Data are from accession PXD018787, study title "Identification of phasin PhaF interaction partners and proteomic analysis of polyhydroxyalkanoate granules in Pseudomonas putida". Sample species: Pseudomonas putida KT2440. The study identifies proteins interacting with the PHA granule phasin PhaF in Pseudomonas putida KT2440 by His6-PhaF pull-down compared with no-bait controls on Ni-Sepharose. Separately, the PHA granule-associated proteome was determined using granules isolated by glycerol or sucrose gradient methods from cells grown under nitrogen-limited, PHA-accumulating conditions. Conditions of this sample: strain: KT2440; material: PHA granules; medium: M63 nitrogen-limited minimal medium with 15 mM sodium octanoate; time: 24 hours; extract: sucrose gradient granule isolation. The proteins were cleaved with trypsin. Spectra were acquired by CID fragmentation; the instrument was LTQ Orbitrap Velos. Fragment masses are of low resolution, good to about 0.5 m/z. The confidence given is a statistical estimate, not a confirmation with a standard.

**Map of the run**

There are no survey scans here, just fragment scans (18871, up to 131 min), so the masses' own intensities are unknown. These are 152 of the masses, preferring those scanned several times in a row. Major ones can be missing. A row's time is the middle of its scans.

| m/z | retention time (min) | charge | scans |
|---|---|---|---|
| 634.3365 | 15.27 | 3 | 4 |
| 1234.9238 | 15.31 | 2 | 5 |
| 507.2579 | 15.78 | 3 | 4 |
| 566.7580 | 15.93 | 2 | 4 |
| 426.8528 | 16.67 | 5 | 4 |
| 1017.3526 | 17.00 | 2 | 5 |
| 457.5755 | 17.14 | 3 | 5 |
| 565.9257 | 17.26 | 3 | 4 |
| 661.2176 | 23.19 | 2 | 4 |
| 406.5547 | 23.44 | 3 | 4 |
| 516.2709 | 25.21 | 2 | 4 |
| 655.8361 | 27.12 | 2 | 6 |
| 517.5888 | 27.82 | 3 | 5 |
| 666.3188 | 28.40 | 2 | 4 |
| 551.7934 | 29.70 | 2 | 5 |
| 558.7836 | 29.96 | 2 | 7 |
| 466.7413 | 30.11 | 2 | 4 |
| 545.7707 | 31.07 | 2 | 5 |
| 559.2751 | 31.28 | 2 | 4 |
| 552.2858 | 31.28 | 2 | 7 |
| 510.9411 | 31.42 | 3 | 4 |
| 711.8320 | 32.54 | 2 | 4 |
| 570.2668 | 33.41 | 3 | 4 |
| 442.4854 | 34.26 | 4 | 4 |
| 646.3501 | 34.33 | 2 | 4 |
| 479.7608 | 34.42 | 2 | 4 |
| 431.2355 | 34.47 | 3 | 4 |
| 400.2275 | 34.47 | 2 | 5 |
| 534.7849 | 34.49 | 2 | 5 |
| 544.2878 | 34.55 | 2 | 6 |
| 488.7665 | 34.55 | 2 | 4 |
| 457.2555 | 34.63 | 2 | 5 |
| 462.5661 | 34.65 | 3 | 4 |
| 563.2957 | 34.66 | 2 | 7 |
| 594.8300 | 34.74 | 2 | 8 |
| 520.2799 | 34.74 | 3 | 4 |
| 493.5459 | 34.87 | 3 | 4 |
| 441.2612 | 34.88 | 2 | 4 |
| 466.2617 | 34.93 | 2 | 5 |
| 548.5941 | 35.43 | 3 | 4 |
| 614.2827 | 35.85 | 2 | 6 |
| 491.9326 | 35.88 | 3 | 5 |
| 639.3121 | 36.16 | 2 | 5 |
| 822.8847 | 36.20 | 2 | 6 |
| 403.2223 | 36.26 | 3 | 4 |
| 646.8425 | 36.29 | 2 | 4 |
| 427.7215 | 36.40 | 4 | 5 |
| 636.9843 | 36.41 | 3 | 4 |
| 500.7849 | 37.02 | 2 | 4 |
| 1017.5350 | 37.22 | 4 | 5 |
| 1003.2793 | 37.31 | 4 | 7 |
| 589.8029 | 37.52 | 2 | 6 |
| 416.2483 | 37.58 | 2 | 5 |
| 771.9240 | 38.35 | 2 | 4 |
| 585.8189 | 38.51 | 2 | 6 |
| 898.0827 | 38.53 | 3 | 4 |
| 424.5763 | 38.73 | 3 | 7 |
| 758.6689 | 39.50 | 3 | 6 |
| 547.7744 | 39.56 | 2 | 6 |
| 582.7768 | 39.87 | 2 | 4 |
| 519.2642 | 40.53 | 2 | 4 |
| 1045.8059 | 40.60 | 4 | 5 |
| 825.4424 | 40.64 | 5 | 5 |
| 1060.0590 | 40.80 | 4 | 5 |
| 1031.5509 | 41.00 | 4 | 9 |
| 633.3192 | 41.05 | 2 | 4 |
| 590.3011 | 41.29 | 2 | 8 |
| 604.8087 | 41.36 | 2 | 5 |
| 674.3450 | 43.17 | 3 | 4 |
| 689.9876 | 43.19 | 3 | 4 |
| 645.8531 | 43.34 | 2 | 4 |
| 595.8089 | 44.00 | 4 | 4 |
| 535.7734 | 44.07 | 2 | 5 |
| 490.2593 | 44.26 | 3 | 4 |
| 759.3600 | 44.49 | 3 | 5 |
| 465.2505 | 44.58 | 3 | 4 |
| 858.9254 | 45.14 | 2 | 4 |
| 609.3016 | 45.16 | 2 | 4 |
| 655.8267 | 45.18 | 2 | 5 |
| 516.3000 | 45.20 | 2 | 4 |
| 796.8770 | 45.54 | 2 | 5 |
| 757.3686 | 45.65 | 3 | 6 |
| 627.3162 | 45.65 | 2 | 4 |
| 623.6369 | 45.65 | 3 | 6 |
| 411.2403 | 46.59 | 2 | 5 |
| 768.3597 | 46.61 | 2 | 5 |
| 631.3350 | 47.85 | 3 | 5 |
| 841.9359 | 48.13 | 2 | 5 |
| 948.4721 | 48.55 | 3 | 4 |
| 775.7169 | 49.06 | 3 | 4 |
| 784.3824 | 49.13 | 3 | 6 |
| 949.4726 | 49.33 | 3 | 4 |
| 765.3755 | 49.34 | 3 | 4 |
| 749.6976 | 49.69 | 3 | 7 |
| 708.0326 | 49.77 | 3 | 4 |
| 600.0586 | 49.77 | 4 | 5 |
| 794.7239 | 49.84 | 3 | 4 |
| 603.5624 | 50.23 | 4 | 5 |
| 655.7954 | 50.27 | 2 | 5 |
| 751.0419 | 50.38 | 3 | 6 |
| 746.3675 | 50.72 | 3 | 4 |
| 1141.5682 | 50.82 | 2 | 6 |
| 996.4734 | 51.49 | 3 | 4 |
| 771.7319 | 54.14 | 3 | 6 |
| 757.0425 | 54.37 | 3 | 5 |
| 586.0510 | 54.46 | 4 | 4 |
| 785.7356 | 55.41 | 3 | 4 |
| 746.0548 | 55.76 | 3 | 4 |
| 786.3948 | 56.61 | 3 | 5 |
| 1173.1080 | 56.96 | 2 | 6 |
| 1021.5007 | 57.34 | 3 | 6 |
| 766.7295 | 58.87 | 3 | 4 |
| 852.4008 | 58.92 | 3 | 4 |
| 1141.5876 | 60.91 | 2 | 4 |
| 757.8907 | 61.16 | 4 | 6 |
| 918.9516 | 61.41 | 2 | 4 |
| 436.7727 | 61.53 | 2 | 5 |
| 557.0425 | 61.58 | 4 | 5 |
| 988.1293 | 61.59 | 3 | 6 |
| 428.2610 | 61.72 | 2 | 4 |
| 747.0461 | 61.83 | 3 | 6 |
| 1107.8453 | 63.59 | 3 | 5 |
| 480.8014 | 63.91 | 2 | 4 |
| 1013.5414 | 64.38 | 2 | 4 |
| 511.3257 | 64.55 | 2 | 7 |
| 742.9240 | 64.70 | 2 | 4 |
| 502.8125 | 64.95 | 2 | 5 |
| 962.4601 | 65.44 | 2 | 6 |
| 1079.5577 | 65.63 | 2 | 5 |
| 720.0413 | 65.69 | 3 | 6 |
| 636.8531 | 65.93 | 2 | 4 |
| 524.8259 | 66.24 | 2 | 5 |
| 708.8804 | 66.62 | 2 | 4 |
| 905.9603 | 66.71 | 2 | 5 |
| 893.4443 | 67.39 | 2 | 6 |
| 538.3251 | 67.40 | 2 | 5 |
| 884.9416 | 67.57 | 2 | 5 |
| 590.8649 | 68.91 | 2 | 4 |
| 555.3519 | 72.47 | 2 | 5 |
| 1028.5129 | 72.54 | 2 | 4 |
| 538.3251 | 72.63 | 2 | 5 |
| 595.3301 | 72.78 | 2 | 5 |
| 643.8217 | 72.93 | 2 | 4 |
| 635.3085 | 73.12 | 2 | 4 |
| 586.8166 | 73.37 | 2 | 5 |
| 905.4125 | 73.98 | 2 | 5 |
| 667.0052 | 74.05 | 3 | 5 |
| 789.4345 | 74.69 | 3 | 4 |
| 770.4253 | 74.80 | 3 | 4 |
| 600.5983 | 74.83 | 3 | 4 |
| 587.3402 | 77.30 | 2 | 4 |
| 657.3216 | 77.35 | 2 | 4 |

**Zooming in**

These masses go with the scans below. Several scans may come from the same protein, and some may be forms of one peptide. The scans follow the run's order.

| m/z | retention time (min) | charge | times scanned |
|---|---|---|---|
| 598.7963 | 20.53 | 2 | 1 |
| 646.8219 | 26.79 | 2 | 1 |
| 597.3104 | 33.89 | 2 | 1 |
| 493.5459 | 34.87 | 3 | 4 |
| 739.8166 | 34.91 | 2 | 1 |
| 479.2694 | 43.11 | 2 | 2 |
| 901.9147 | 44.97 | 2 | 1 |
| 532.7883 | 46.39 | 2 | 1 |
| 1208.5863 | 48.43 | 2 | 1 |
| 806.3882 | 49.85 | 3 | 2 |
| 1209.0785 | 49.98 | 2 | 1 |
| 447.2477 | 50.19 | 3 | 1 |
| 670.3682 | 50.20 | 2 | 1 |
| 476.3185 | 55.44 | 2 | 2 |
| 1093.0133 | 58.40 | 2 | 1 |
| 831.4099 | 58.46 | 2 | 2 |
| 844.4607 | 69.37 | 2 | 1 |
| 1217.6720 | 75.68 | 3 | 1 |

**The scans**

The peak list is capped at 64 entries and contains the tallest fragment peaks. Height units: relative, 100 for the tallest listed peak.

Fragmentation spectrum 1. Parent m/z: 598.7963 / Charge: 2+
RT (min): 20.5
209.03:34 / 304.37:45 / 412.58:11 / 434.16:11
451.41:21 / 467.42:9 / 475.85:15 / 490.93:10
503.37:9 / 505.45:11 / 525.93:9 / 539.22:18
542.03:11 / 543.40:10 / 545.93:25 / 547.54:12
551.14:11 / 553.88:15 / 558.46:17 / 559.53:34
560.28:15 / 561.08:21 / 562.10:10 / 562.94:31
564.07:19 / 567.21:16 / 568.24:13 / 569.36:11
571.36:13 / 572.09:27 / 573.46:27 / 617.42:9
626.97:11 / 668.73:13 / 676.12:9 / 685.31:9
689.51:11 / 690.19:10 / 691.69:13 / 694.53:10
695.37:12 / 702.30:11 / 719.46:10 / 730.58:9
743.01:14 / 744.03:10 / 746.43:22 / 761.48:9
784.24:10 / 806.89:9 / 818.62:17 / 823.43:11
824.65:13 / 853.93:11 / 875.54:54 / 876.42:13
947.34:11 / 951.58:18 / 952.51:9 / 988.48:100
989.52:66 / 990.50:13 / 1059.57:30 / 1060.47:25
Peak annotations: 503.37 is y4 | 617.42 is y5 | 746.43 is y6 | 875.54 is y7 | 988.48 is y8 | 1059.57 is y9 | 209.03 is b2 | 451.41 is b4 | 694.53 is b6 | 823.43 is b7 | 951.58 is b8 | 304.37 is b3-H2O | 876.42 is y7 13C | 952.51 is b8 13C | 989.52 is y8 13C | 1060.47 is y9 13C
Proposed peptide: HALEENEQVK (0.99)
Source protein: Integration host factor subunit alpha (ihfA, P0A126)

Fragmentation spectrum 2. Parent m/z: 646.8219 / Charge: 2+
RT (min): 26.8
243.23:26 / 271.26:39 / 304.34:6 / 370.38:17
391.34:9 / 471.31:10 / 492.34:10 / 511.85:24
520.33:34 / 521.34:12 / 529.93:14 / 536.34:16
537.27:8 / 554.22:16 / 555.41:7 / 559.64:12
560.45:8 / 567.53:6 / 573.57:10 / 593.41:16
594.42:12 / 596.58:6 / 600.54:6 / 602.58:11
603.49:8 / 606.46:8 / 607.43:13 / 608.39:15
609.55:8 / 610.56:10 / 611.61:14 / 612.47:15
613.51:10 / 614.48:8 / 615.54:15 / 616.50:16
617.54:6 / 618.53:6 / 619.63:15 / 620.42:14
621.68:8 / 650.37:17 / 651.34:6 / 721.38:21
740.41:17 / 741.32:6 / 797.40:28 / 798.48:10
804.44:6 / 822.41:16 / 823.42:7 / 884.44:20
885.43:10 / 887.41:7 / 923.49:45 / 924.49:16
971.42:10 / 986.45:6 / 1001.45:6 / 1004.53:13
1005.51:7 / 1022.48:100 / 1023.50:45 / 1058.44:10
Peak annotations: 304.34 is y2 | 391.34 is y3 | 492.34 is y4 | 593.41 is y5 | 650.37 is y6 | 721.38 is y7 | 822.41 is y8 | 923.49 is y9 | 1022.48 is y10 | 511.85 is y10++ | 271.26 is b2 | 370.38 is b3 | 471.31 is b4 | 804.44 is y8-H2O | 1004.53 is y10-H2O | 554.22 is b5-H2O | 884.44 is b9-H2O | 971.42 is b10-H2O | 243.23 is a2 | 651.34 is y6 13C | 823.42 is y8 13C | 924.49 is y9 13C | 1023.50 is y10 13C
Proposed peptide: (cam)-NVVTTAGTTSER (0.70); else another sequence or form (0.30)
Source protein: Glutamate / aspartate ABC transporter-periplasmic binding protein (gltI, Q88NY2), if the peptide is right

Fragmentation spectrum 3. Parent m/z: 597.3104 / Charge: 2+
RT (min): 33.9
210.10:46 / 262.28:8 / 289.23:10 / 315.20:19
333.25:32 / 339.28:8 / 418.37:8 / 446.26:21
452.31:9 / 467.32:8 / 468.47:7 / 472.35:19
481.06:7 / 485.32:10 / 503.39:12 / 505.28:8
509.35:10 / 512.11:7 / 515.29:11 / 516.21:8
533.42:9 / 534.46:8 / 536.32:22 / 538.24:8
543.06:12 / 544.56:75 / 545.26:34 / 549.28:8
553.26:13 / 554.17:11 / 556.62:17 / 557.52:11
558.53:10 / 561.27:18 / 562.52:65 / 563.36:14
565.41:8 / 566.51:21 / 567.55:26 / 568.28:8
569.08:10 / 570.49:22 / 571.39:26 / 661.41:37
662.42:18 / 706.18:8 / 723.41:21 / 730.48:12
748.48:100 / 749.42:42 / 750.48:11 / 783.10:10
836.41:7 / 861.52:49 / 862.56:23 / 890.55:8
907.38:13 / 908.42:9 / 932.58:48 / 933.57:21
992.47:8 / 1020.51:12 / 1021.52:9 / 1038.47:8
Peak annotations: 289.23 is y3 | 503.39 is y5 | 661.41 is y7 | 748.48 is y8 | 861.52 is y9 | 932.58 is y10 | 333.25 is b3 | 446.26 is b4 | 533.42 is b5 | 485.32 is y5-H2O | 730.48 is y8-H2O | 315.20 is b3-H2O | 515.29 is b5-H2O | 418.37 is a4 | 505.28 is a5 | 662.42 is y7 13C | 749.42 is y8 13C | 862.56 is y9 13C | 933.57 is y10 13C
Proposed peptide: C(cam)TALSASTIAAK (0.90)
Source protein: Glycosyl transferase (PP_4938, Q88D89)

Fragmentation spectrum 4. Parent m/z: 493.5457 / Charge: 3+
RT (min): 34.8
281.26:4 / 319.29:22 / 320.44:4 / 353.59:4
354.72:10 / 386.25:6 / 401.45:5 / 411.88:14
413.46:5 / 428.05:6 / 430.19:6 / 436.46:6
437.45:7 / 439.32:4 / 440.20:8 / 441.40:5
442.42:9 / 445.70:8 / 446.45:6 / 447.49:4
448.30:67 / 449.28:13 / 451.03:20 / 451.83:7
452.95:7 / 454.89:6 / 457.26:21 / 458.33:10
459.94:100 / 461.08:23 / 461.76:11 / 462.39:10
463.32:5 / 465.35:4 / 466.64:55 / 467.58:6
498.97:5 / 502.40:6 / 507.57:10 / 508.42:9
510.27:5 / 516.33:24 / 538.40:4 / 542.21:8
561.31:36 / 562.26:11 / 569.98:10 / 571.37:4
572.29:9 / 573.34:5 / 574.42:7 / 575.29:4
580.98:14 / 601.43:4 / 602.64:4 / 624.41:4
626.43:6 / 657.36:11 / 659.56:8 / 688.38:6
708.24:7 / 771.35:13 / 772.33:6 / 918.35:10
Peak annotations: 319.29 is y3 | 448.30 is y4 | 561.31 is y5 | 354.72 is y6++ | 411.88 is y7++ | 439.32 is b4 | 510.27 is b5 | 657.36 is b6 | 771.35 is b7 | 386.25 is b7++ | 918.35 is b8 | 459.94 is b8++ | 516.33 is b9++ | 580.98 is b10++ | 624.41 is b11++ | 449.28 is y4 13C | 562.26 is y5 13C | 772.33 is b7 13C
Proposed peptide: DHGEAFNM(ox)LESGR (0.99)
Source protein: Glutamate / aspartate ABC transporter-periplasmic binding protein (gltI, Q88NY2)

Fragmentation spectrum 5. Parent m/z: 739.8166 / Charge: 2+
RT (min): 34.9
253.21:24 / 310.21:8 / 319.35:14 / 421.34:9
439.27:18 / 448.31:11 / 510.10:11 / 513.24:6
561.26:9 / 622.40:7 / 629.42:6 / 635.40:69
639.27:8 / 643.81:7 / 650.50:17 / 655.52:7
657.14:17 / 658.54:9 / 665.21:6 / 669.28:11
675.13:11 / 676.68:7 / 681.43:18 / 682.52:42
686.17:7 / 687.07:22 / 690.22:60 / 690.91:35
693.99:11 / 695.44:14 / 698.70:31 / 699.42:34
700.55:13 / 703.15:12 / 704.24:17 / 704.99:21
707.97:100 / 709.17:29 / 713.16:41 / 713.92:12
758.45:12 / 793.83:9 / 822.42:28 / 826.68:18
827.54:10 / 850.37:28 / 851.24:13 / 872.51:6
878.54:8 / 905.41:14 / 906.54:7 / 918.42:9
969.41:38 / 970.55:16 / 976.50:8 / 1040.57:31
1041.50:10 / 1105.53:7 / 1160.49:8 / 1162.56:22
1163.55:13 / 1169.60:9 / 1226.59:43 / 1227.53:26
Same neutral mass as scan 4, at another charge and at about the same time. Recurring here: scan 4's b4, b5, b6, b8, y3, y4 and y5.
Peak annotations: 319.35 is y3 | 448.31 is y4 | 561.26 is y5 | 822.42 is y7 | 969.41 is y8 | 1040.57 is y9 | 1169.60 is y10 | 1226.59 is y11 | 682.52 is y12++ | 253.21 is b2 | 310.21 is b3 | 439.27 is b4 | 510.10 is b5 | 657.14 is b6 | 918.42 is b8 | 1160.49 is b10 | 421.34 is b4-H2O | 639.27 is b6-H2O | 629.42 is a6 | 970.55 is y8 13C | 1041.50 is y9 13C | 1227.53 is y11 13C
Proposed peptide: DHGEAFNM(ox)LESGR (0.99)
Source protein: Glutamate / aspartate ABC transporter-periplasmic binding protein (gltI, Q88NY2)

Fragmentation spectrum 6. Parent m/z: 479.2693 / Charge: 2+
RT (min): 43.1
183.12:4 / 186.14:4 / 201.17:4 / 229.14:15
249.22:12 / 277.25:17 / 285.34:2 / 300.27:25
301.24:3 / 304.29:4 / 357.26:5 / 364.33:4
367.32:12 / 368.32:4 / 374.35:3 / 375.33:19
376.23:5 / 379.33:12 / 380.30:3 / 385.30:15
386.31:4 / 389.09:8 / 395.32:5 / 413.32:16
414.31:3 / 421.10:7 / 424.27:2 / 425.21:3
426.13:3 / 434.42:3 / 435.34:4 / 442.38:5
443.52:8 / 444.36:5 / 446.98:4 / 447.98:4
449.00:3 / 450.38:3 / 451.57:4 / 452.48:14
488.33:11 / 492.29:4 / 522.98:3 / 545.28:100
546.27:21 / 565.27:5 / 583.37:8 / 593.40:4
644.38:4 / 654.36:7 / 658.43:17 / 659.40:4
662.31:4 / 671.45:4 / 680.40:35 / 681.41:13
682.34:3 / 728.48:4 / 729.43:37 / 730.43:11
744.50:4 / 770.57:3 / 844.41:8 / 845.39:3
Peak annotations: 304.29 is y2 | 375.33 is y3 | 488.33 is y4 | 545.28 is y5 | 658.43 is y6 | 729.43 is y7 | 844.41 is y8 | 229.14 is b2 | 300.27 is b3 | 413.32 is b4 | 583.37 is b6 | 654.36 is b7 | 357.26 is y3-H2O | 395.32 is b4-H2O | 565.27 is b6-H2O | 201.17 is a2 | 385.30 is a4 | 376.23 is y3 13C | 414.31 is b4 13C | 546.27 is y5 13C | 659.40 is y6 13C | 730.43 is y7 13C | 845.39 is y8 13C
Proposed peptide: IDALGLAER (0.99)
Source protein: Glycosyl transferase (PP_4938, Q88D89)

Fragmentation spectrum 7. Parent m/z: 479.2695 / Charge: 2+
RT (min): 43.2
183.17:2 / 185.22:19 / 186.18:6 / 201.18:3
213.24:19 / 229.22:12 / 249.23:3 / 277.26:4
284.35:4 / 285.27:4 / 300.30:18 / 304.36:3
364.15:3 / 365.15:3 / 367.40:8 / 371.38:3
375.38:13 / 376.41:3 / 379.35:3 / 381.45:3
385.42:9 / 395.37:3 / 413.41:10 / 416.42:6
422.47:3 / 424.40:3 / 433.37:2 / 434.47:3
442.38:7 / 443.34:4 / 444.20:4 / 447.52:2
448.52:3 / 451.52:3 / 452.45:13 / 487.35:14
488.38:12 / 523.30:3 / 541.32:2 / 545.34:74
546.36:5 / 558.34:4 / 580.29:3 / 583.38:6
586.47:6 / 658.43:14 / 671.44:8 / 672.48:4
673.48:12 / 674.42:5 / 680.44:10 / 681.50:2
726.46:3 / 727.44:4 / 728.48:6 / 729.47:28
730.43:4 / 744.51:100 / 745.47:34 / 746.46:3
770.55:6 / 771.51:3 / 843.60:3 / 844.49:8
The same precursor as scan 6 and at about the same time. The peaks in common include scan 6's b6, y2, y3, y4, y5, y6, y7 and y8.
Peak annotations: 304.36 is y2 | 375.38 is y3 | 488.38 is y4 | 545.34 is y5 | 658.43 is y6 | 729.47 is y7 | 844.49 is y8 | 229.22 is b2 | 300.30 is b3 | 413.41 is b4 | 583.38 is b6 | 395.37 is b4-H2O | 452.45 is b5-H2O | 201.18 is a2 | 442.38 is a5 | 376.41 is y3 13C | 546.36 is y5 13C | 730.43 is y7 13C
Proposed peptide: IDALGLAER (0.99)
Source protein: Glycosyl transferase (PP_4938, Q88D89)

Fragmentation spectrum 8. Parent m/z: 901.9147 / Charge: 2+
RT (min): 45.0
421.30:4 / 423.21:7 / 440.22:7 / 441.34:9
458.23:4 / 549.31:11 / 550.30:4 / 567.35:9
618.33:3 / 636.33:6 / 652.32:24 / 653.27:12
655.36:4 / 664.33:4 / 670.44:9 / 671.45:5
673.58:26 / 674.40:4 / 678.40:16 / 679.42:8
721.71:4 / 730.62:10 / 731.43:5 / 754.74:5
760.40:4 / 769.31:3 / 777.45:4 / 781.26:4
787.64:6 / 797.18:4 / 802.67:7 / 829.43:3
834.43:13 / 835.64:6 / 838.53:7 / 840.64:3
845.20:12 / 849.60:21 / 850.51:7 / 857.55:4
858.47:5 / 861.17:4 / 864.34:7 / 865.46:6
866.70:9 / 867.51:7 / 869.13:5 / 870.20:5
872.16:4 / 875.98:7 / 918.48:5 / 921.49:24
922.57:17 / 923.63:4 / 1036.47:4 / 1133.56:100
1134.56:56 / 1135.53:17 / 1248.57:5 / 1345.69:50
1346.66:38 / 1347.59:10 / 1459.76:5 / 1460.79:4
Peak annotations: 421.30 is y3 | 549.31 is y4 | 678.40 is y5 | 777.45 is y6 | 834.43 is y7 | 921.49 is y8 | 1036.47 is y9 | 1133.56 is y10 | 567.35 is y10++ | 1248.57 is y11 | 1345.69 is y12 | 673.58 is y12++ | 1459.76 is y13 | 730.62 is y13++ | 458.23 is b5 | 670.44 is b7 | 760.40 is y6-NH3 | 440.22 is b5-H2O | 652.32 is b7-H2O | 864.34 is b9-H2O | 550.30 is y4 13C | 671.45 is b7 13C | 679.42 is y5 13C | 922.57 is y8 13C | 1134.56 is y10 13C | 1346.66 is y12 13C | 1460.79 is y13 13C
Proposed peptide: QAGSNPDPDSGVEQVFR (0.99)
Source protein: Tol-Pal system protein TolQ (tolQ, Q88NI8)

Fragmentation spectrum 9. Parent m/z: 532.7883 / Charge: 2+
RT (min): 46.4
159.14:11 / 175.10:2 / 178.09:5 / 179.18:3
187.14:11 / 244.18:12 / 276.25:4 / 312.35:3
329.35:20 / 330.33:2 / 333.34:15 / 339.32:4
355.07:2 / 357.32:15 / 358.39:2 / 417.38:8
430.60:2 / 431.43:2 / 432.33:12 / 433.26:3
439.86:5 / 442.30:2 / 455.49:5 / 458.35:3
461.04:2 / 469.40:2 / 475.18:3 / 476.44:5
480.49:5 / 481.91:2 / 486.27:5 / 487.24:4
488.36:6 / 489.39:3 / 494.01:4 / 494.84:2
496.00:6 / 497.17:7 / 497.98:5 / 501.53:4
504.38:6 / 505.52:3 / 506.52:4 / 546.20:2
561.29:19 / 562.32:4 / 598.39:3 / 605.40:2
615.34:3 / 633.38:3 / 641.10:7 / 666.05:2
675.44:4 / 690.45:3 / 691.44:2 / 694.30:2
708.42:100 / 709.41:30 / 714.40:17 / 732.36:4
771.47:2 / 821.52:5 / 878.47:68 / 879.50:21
Peak annotations: 175.10 is y1 | 276.25 is y2 | 333.34 is y3 | 432.33 is y4 | 561.29 is y5 | 708.42 is y6 | 821.52 is y7 | 878.47 is y8 | 187.14 is b2 | 244.18 is b3 | 357.32 is b4 | 504.38 is b5 | 633.38 is b6 | 732.36 is b7 | 690.45 is y6-H2O | 339.32 is b4-H2O | 486.27 is b5-H2O | 615.34 is b6-H2O | 714.40 is b7-H2O | 771.47 is b8-H2O | 159.14 is a2 | 329.35 is a4 | 605.40 is a6 | 358.39 is b4 13C | 433.26 is y4 13C | 562.32 is y5 13C | 709.41 is y6 13C | 879.50 is y8 13C
Proposed peptide: SVGIFEVGTR (0.99)
Source protein: Glutamate / aspartate ABC transporter-periplasmic binding protein (gltI, Q88NY2)

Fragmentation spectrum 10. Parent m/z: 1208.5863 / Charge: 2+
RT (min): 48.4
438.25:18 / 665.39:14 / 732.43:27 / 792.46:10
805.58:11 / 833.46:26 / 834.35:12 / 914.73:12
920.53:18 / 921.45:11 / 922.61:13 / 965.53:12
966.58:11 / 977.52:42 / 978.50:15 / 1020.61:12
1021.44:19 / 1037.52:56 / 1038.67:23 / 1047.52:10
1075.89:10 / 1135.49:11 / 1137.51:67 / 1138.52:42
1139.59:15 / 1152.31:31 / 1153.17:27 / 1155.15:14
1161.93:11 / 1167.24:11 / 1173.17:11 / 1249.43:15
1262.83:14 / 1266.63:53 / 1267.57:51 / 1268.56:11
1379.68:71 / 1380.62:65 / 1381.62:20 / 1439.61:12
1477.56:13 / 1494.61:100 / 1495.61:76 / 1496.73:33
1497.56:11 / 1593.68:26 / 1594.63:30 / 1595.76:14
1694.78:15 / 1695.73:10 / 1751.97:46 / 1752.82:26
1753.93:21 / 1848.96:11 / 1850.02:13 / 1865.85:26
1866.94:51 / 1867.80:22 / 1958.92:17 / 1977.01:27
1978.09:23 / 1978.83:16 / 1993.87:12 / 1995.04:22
Peak annotations: 732.43 is y6 | 833.46 is y7 | 920.53 is y8 | 977.52 is y9 | 1137.51 is y10 | 1266.63 is y11 | 1379.68 is y12 | 1494.61 is y13 | 1593.68 is y14 | 1694.78 is y15 | 1751.97 is y16 | 1865.85 is y17 | 1993.87 is y18 | 1152.31 is y21++ | 665.39 is b6 | 922.61 is b9 | 1037.52 is b10 | 1439.61 is b13 | 1477.56 is y13-NH3 | 805.58 is b8-H2O | 1020.61 is b10-NH3 | 834.35 is y7 13C | 921.45 is y8 13C | 978.50 is y9 13C | 1038.67 is b10 13C | 1138.52 is y10 13C | 1267.57 is y11 13C | 1380.62 is y12 13C | 1495.61 is y13 13C | 1594.63 is y14 13C | 1695.73 is y15 13C | 1752.82 is y16 13C
Proposed peptide: IPLVQNGTVDLEC(cam)GSTTNNVER (0.99)
Source protein: Glutamate / aspartate ABC transporter-periplasmic binding protein (gltI, Q88NY2)

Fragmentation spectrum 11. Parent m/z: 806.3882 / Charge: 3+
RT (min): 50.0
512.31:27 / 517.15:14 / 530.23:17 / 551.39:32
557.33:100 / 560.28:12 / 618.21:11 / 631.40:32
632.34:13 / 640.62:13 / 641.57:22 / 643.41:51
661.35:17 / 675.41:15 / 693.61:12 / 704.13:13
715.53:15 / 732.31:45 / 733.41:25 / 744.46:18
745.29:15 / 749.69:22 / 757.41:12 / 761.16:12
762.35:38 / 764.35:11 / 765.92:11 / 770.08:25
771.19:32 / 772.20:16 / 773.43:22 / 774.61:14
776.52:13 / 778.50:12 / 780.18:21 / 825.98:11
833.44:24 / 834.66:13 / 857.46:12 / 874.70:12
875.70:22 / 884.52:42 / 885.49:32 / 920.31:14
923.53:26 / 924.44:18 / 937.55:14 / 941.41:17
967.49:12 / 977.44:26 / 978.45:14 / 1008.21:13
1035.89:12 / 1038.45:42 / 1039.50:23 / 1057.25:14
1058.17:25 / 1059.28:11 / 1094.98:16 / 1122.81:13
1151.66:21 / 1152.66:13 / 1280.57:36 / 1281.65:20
Compared with scan 10, this peptide measures about 0.98 Da heavier. The peaks in common include that scan's y6, y7, y8 and y9.
Peak annotations: 517.15 is y4 | 631.40 is y5 | 732.31 is y6 | 833.44 is y7 | 920.31 is y8 | 977.44 is y9 | 551.39 is b5 | 923.53 is b9 | 1151.66 is b11 | 1280.57 is b12 | 1008.21 is b19++ | 1038.45 is b10 or y19-H2O++ | 632.34 is y5 13C | 733.41 is y6 13C | 924.44 is b9 13C | 978.45 is y9 13C | 1281.65 is b12 13C
Proposed peptide: IPLVQN(deam)GTVDLEC(cam)GSTTNNVER (0.90)
Source protein: Glutamate / aspartate ABC transporter-periplasmic binding protein (gltI, Q88NY2)

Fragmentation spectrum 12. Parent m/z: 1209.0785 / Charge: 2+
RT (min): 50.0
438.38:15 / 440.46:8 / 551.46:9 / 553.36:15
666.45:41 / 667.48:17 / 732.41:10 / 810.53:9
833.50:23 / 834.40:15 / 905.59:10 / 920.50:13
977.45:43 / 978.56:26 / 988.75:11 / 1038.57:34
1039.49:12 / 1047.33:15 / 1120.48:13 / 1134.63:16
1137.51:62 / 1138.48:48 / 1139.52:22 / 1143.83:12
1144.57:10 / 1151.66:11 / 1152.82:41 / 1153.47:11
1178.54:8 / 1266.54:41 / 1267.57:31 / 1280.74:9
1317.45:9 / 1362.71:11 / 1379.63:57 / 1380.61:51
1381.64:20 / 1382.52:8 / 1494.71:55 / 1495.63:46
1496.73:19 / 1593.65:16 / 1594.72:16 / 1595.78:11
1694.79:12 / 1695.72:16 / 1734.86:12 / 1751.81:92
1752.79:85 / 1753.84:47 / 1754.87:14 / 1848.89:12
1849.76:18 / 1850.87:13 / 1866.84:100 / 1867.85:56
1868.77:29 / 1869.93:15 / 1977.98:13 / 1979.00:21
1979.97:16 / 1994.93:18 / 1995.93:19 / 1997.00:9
Same neutral mass as scan 11, in a different charge state and at about the same time. Shared peaks include scan 11's b5, b11, b12, y6, y7, y8 and y9.
Peak annotations: 732.41 is y6 | 833.50 is y7 | 920.50 is y8 | 977.45 is y9 | 1137.51 is y10 | 1266.54 is y11 | 1379.63 is y12 | 1494.71 is y13 | 1593.65 is y14 | 1694.79 is y15 | 1751.81 is y16 | 1866.84 is y17 | 1994.93 is y18 | 1152.82 is y21++ | 551.46 is b5 | 666.45 is b6 | 1038.57 is b10 | 1151.66 is b11 | 1280.74 is b12 | 1120.48 is y10-NH3 | 1362.71 is y12-NH3 | 1734.86 is y16-NH3 | 1848.89 is y17-H2O | 1849.76 is y17-NH3 | 905.59 is b9-H2O | 1134.63 is b11-NH3 | 667.48 is b6 13C | 834.40 is y7 13C | 978.56 is y9 13C | 1039.49 is b10 13C | 1138.48 is y10 13C | 1267.57 is y11 13C | 1380.61 is y12 13C | 1495.63 is y13 13C | 1594.72 is y14 13C | 1752.79 is y16 13C | 1850.87 is y17-NH3 13C | 1867.85 is y17 13C | 1995.93 is y18 13C
Proposed peptide: IPLVQN(deam)GTVDLEC(cam)GSTTNNVER (0.95)
Source protein: Glutamate / aspartate ABC transporter-periplasmic binding protein (gltI, Q88NY2)

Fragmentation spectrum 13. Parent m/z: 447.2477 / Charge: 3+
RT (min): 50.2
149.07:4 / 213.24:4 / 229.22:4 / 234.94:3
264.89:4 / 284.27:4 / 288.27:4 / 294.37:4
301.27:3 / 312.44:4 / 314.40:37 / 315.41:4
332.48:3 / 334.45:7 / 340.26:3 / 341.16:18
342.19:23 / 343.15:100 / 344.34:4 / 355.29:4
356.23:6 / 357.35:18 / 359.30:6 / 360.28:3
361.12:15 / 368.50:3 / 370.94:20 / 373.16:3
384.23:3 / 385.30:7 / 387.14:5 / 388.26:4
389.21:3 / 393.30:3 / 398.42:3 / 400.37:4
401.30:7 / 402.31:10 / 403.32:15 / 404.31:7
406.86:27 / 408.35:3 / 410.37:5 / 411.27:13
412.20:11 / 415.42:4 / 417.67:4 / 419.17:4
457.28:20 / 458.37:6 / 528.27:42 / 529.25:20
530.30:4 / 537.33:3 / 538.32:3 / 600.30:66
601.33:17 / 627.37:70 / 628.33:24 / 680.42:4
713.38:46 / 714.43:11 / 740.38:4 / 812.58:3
Peak annotations: 457.28 is y3 | 528.27 is y4 | 627.37 is y5 | 314.40 is y5++ | 740.38 is y6 | 370.94 is y6++ | 600.30 is b6 | 713.38 is b7 | 357.35 is b7++ | 812.58 is b8 | 406.86 is b8++ | 458.37 is y3 13C | 601.33 is b6 13C | 628.33 is y5 13C | 714.43 is b7 13C
Proposed peptide: KAVDDAIVAYFK (0.90)
Source protein: Glutamate / aspartate ABC transporter-periplasmic binding protein (gltI, Q88NY2)

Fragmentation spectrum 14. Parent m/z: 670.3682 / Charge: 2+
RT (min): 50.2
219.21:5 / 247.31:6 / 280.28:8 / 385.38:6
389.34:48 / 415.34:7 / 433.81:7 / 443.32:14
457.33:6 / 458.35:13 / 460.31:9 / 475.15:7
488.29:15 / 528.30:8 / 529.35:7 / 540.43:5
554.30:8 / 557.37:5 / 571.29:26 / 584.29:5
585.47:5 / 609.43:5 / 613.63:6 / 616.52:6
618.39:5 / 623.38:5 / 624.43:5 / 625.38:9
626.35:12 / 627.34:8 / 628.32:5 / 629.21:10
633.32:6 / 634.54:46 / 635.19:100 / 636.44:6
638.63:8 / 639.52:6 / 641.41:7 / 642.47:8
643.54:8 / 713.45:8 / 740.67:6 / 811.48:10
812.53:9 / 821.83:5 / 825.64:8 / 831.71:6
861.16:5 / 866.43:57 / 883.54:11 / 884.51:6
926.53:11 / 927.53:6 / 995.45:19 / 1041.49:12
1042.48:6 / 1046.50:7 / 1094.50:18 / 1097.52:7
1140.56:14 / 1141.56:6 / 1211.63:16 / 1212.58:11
Same neutral mass as scan 13, in a different charge state and at about the same time. Recurring here: that scan's b7, y3, y4 and y5.
Peak annotations: 457.33 is y3 | 528.30 is y4 | 627.34 is y5 | 811.48 is y7 | 926.53 is y8 | 1041.49 is y9 | 1140.56 is y10 | 571.29 is y10++ | 1211.63 is y11 | 713.45 is b7 | 883.54 is b9 | 1046.50 is b10 | 609.43 is y5-H2O | 866.43 is b9-NH3 | 884.51 is b9 13C | 927.53 is y8 13C | 1042.48 is y9 13C | 1141.56 is y10 13C | 1212.58 is y11 13C
Proposed peptide: KAVDDAIVAYFK (0.90)
Source protein: Glutamate / aspartate ABC transporter-periplasmic binding protein (gltI, Q88NY2)

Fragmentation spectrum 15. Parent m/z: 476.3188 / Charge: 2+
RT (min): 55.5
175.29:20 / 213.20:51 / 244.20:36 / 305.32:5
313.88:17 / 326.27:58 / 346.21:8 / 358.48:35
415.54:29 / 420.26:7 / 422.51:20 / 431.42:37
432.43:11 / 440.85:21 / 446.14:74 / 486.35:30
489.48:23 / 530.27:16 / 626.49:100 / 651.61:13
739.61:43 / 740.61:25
Peak annotations: 175.29 is y1 | 626.49 is y5 | 313.88 is y5++ | 739.61 is y6 | 420.26 is y7++ | 213.20 is b2 | 326.27 is b3 | 740.61 is y6 13C
Proposed peptide: LVLPLLQR (0.80); else another sequence or form (0.20)
Source protein: Glycosyl transferase (PP_4938, Q88D89), if the peptide is right

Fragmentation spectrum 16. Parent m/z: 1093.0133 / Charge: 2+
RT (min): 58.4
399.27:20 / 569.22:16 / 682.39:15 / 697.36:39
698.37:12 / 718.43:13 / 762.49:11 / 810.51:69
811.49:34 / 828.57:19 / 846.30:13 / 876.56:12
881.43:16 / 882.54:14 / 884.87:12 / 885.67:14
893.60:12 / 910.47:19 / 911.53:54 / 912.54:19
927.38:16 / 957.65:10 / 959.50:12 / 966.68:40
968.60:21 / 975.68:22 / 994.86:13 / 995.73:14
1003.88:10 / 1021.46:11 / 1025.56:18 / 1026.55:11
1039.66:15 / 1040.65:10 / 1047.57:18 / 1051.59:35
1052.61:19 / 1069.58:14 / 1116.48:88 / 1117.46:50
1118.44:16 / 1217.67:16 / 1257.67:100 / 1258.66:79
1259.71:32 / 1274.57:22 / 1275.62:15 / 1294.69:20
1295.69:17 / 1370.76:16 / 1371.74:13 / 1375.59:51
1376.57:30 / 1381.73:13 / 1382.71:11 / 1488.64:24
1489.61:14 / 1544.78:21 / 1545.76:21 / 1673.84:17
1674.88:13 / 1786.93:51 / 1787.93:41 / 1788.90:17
Peak annotations: 399.27 is y3 | 1116.48 is y9 | 1217.67 is y10 | 1274.57 is y11 | 1375.59 is y12 | 1488.64 is y13 | 697.36 is b6 | 810.51 is b7 | 911.53 is b8 | 968.60 is b9 | 1069.58 is b10 | 1294.69 is b12 | 1381.73 is b13 | 1544.78 is b14 | 1673.84 is b15 | 1786.93 is b16 | 975.68 is b17++ | 893.60 is b8-H2O | 1051.59 is b10-H2O | 698.37 is b6 13C | 811.49 is b7 13C | 912.54 is b8 13C | 1117.46 is y9 13C | 1275.62 is y11 13C | 1295.69 is b12 13C | 1376.57 is y12 13C | 1382.71 is b13 13C | 1489.61 is y13 13C | 1545.76 is b14 13C | 1674.88 is b15 13C | 1787.93 is b16 13C
Proposed peptide: KPADWVITGTPQSYEIYGC(cam) (0.99)
Source protein: Glutamate / aspartate ABC transporter-periplasmic binding protein (gltI, Q88NY2)

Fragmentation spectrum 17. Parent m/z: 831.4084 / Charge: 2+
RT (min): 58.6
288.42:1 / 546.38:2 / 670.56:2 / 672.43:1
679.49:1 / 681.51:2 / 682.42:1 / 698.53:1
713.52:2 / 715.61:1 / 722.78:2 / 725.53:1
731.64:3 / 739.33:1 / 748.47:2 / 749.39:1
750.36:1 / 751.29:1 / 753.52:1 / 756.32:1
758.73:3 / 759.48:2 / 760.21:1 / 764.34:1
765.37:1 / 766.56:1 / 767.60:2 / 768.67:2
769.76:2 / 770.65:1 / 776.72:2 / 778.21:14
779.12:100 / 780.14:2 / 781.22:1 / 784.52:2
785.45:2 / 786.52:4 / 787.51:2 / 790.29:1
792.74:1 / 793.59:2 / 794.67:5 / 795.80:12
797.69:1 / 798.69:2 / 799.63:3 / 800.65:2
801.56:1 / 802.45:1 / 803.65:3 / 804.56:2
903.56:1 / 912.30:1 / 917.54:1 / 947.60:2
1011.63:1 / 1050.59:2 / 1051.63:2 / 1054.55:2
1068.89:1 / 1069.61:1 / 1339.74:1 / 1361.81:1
Peak annotations: nothing assigned
Proposed peptide: not identified

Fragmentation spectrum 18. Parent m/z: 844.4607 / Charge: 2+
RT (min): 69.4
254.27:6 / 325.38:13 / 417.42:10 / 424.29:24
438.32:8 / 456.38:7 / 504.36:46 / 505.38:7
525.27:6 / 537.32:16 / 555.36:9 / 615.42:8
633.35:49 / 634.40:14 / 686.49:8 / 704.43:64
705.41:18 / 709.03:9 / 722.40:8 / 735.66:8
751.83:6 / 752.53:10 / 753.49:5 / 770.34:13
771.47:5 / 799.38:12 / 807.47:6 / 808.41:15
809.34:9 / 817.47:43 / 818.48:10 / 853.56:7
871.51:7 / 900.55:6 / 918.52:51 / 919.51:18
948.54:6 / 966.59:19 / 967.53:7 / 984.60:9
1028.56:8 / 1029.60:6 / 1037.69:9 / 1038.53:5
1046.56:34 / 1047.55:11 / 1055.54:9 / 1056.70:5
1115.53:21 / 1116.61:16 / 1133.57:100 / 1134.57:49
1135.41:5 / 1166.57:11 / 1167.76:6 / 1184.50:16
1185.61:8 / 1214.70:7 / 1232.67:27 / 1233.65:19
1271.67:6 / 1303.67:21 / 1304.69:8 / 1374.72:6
Peak annotations: 417.42 is y3 | 504.36 is y4 | 633.35 is y5 | 704.43 is y6 | 817.47 is y7 | 918.52 is y8 | 1046.56 is y9 | 1133.57 is y10 | 1232.67 is y11 | 1303.67 is y12 | 1374.72 is y13 | 456.38 is b5 | 555.36 is b6 | 770.34 is b8 | 871.51 is b9 | 984.60 is b10 | 1055.54 is b11 | 1271.67 is b13 | 615.42 is y5-H2O | 686.49 is y6-H2O | 799.38 is y7-H2O | 900.55 is y8-H2O | 1028.56 is y9-H2O | 1115.53 is y10-H2O | 1214.70 is y11-H2O | 438.32 is b5-H2O | 537.32 is b6-H2O | 752.53 is b8-H2O | 853.56 is b9-H2O | 966.59 is b10-H2O | 1037.69 is b11-H2O | 1166.57 is b12-H2O | 505.38 is y4 13C | 634.40 is y5 13C | 705.41 is y6 13C | 771.47 is b8 13C | 818.48 is y7 13C | 919.51 is y8 13C | 1047.55 is y9 13C | 1056.70 is b11 13C | 1134.57 is y10 13C | 1233.65 is y11 13C | 1304.69 is y12 13C
Proposed peptide: LSIAAVSQTLAESLER (0.99)
Source protein: Glycosyl transferase (PP_4938, Q88D89)

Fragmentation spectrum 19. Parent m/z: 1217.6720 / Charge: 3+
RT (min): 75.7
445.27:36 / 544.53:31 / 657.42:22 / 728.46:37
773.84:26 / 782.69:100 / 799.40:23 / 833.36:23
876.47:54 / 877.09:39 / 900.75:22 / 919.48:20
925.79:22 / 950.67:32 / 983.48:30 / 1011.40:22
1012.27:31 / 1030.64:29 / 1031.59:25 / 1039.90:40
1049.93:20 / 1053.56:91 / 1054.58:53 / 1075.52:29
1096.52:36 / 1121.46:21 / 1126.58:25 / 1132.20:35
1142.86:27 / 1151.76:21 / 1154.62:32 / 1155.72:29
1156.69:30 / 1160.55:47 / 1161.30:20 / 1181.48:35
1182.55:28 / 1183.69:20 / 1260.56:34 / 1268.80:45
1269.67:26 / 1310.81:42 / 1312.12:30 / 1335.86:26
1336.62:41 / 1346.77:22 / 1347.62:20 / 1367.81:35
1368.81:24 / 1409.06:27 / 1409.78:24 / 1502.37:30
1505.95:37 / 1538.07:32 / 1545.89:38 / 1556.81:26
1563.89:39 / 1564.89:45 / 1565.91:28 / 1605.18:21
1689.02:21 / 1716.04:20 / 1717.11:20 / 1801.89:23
Peak annotations: 445.27 is y4 | 544.53 is y5 | 657.42 is y6 | 728.46 is y7 | 1053.56 is y10 | 1154.62 is y11 | 1268.80 is y12 | 1367.81 is y13 | 1563.89 is y15 | 782.69 is y15++ | 876.47 is y17++ | 1011.40 is y20++ | 1039.90 is y21++ | 1096.52 is y22++ | 1160.55 is y24++ | 1260.56 is y26++ | 1310.81 is y27++ | 950.67 is b20++ | 1142.86 is b24++ | 1030.64 is y21-H2O++ | 1409.06 is y29-H2O++ | 799.40 is b8-H2O | 1054.58 is y10 13C | 1269.67 is y12 13C | 1368.81 is y13 13C | 1564.89 is y15 13C
Proposed peptide: EELSGSTITLTSLGALGGIVSTPVVNTPEVAIVGVNR (0.90)
Source protein: Dihydrolipoamide acetyltransferase component of pyruvate dehydrogenase complex (bkdB, Q88EQ0)

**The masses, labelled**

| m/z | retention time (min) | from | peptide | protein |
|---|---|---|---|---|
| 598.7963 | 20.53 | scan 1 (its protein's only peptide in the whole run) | HALEENEQVK | ihfA (rests on one peptide) |
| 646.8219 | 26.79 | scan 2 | (cam)-NVVTTAGTTSER (uncertain) | gltI, if the peptide is right |
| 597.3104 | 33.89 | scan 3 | C(cam)TALSASTIAAK | Glycosyl transferase (Q88D89) |
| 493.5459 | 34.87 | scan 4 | DHGEAFNM(ox)LESGR | gltI |
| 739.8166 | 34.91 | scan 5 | DHGEAFNM(ox)LESGR | gltI |
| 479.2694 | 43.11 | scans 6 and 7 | IDALGLAER | Glycosyl transferase (Q88D89) |
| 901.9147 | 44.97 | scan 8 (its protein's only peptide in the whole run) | QAGSNPDPDSGVEQVFR | tolQ (rests on one peptide) |
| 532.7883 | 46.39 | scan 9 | SVGIFEVGTR | gltI |
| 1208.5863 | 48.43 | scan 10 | IPLVQNGTVDLEC(cam)GSTTNNVER | gltI |
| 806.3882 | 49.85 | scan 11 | IPLVQN(deam)GTVDLEC(cam)GSTTNNVER | gltI |
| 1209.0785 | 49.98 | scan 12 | IPLVQN(deam)GTVDLEC(cam)GSTTNNVER | gltI |
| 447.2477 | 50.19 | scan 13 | KAVDDAIVAYFK | gltI |
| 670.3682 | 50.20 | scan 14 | KAVDDAIVAYFK | gltI |
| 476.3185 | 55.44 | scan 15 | LVLPLLQR (uncertain) | Glycosyl transferase (Q88D89), if the peptide is right |
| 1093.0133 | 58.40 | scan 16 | KPADWVITGTPQSYEIYGC(cam) | gltI |
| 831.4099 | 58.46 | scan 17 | no label | - |
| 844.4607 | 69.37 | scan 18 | LSIAAVSQTLAESLER | Glycosyl transferase (Q88D89) |
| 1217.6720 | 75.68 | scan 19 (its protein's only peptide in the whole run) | EELSGSTITLTSLGALGGIVSTPVVNTPEVAIVGVNR | bkdB (rests on one peptide) |

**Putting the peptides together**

- Scans 3, 6, 7 and 18: 3 peptides of Glycosyl transferase (PP_4938, Q88D89). These scans cover residues 155-170, 259-267 and 344-355 of its 379 residues. Scan 15 may belong here too.
- Scans 4, 5, 9, 10, 11, 12, 13, 14 and 16: 5 peptides of Glutamate / aspartate ABC transporter-periplasmic binding protein (gltI, Q88NY2). These scans cover residues 96-117, 124-133, 186-198, 218-236 and 247-258 of its 306 residues. Scan 2 may belong here too.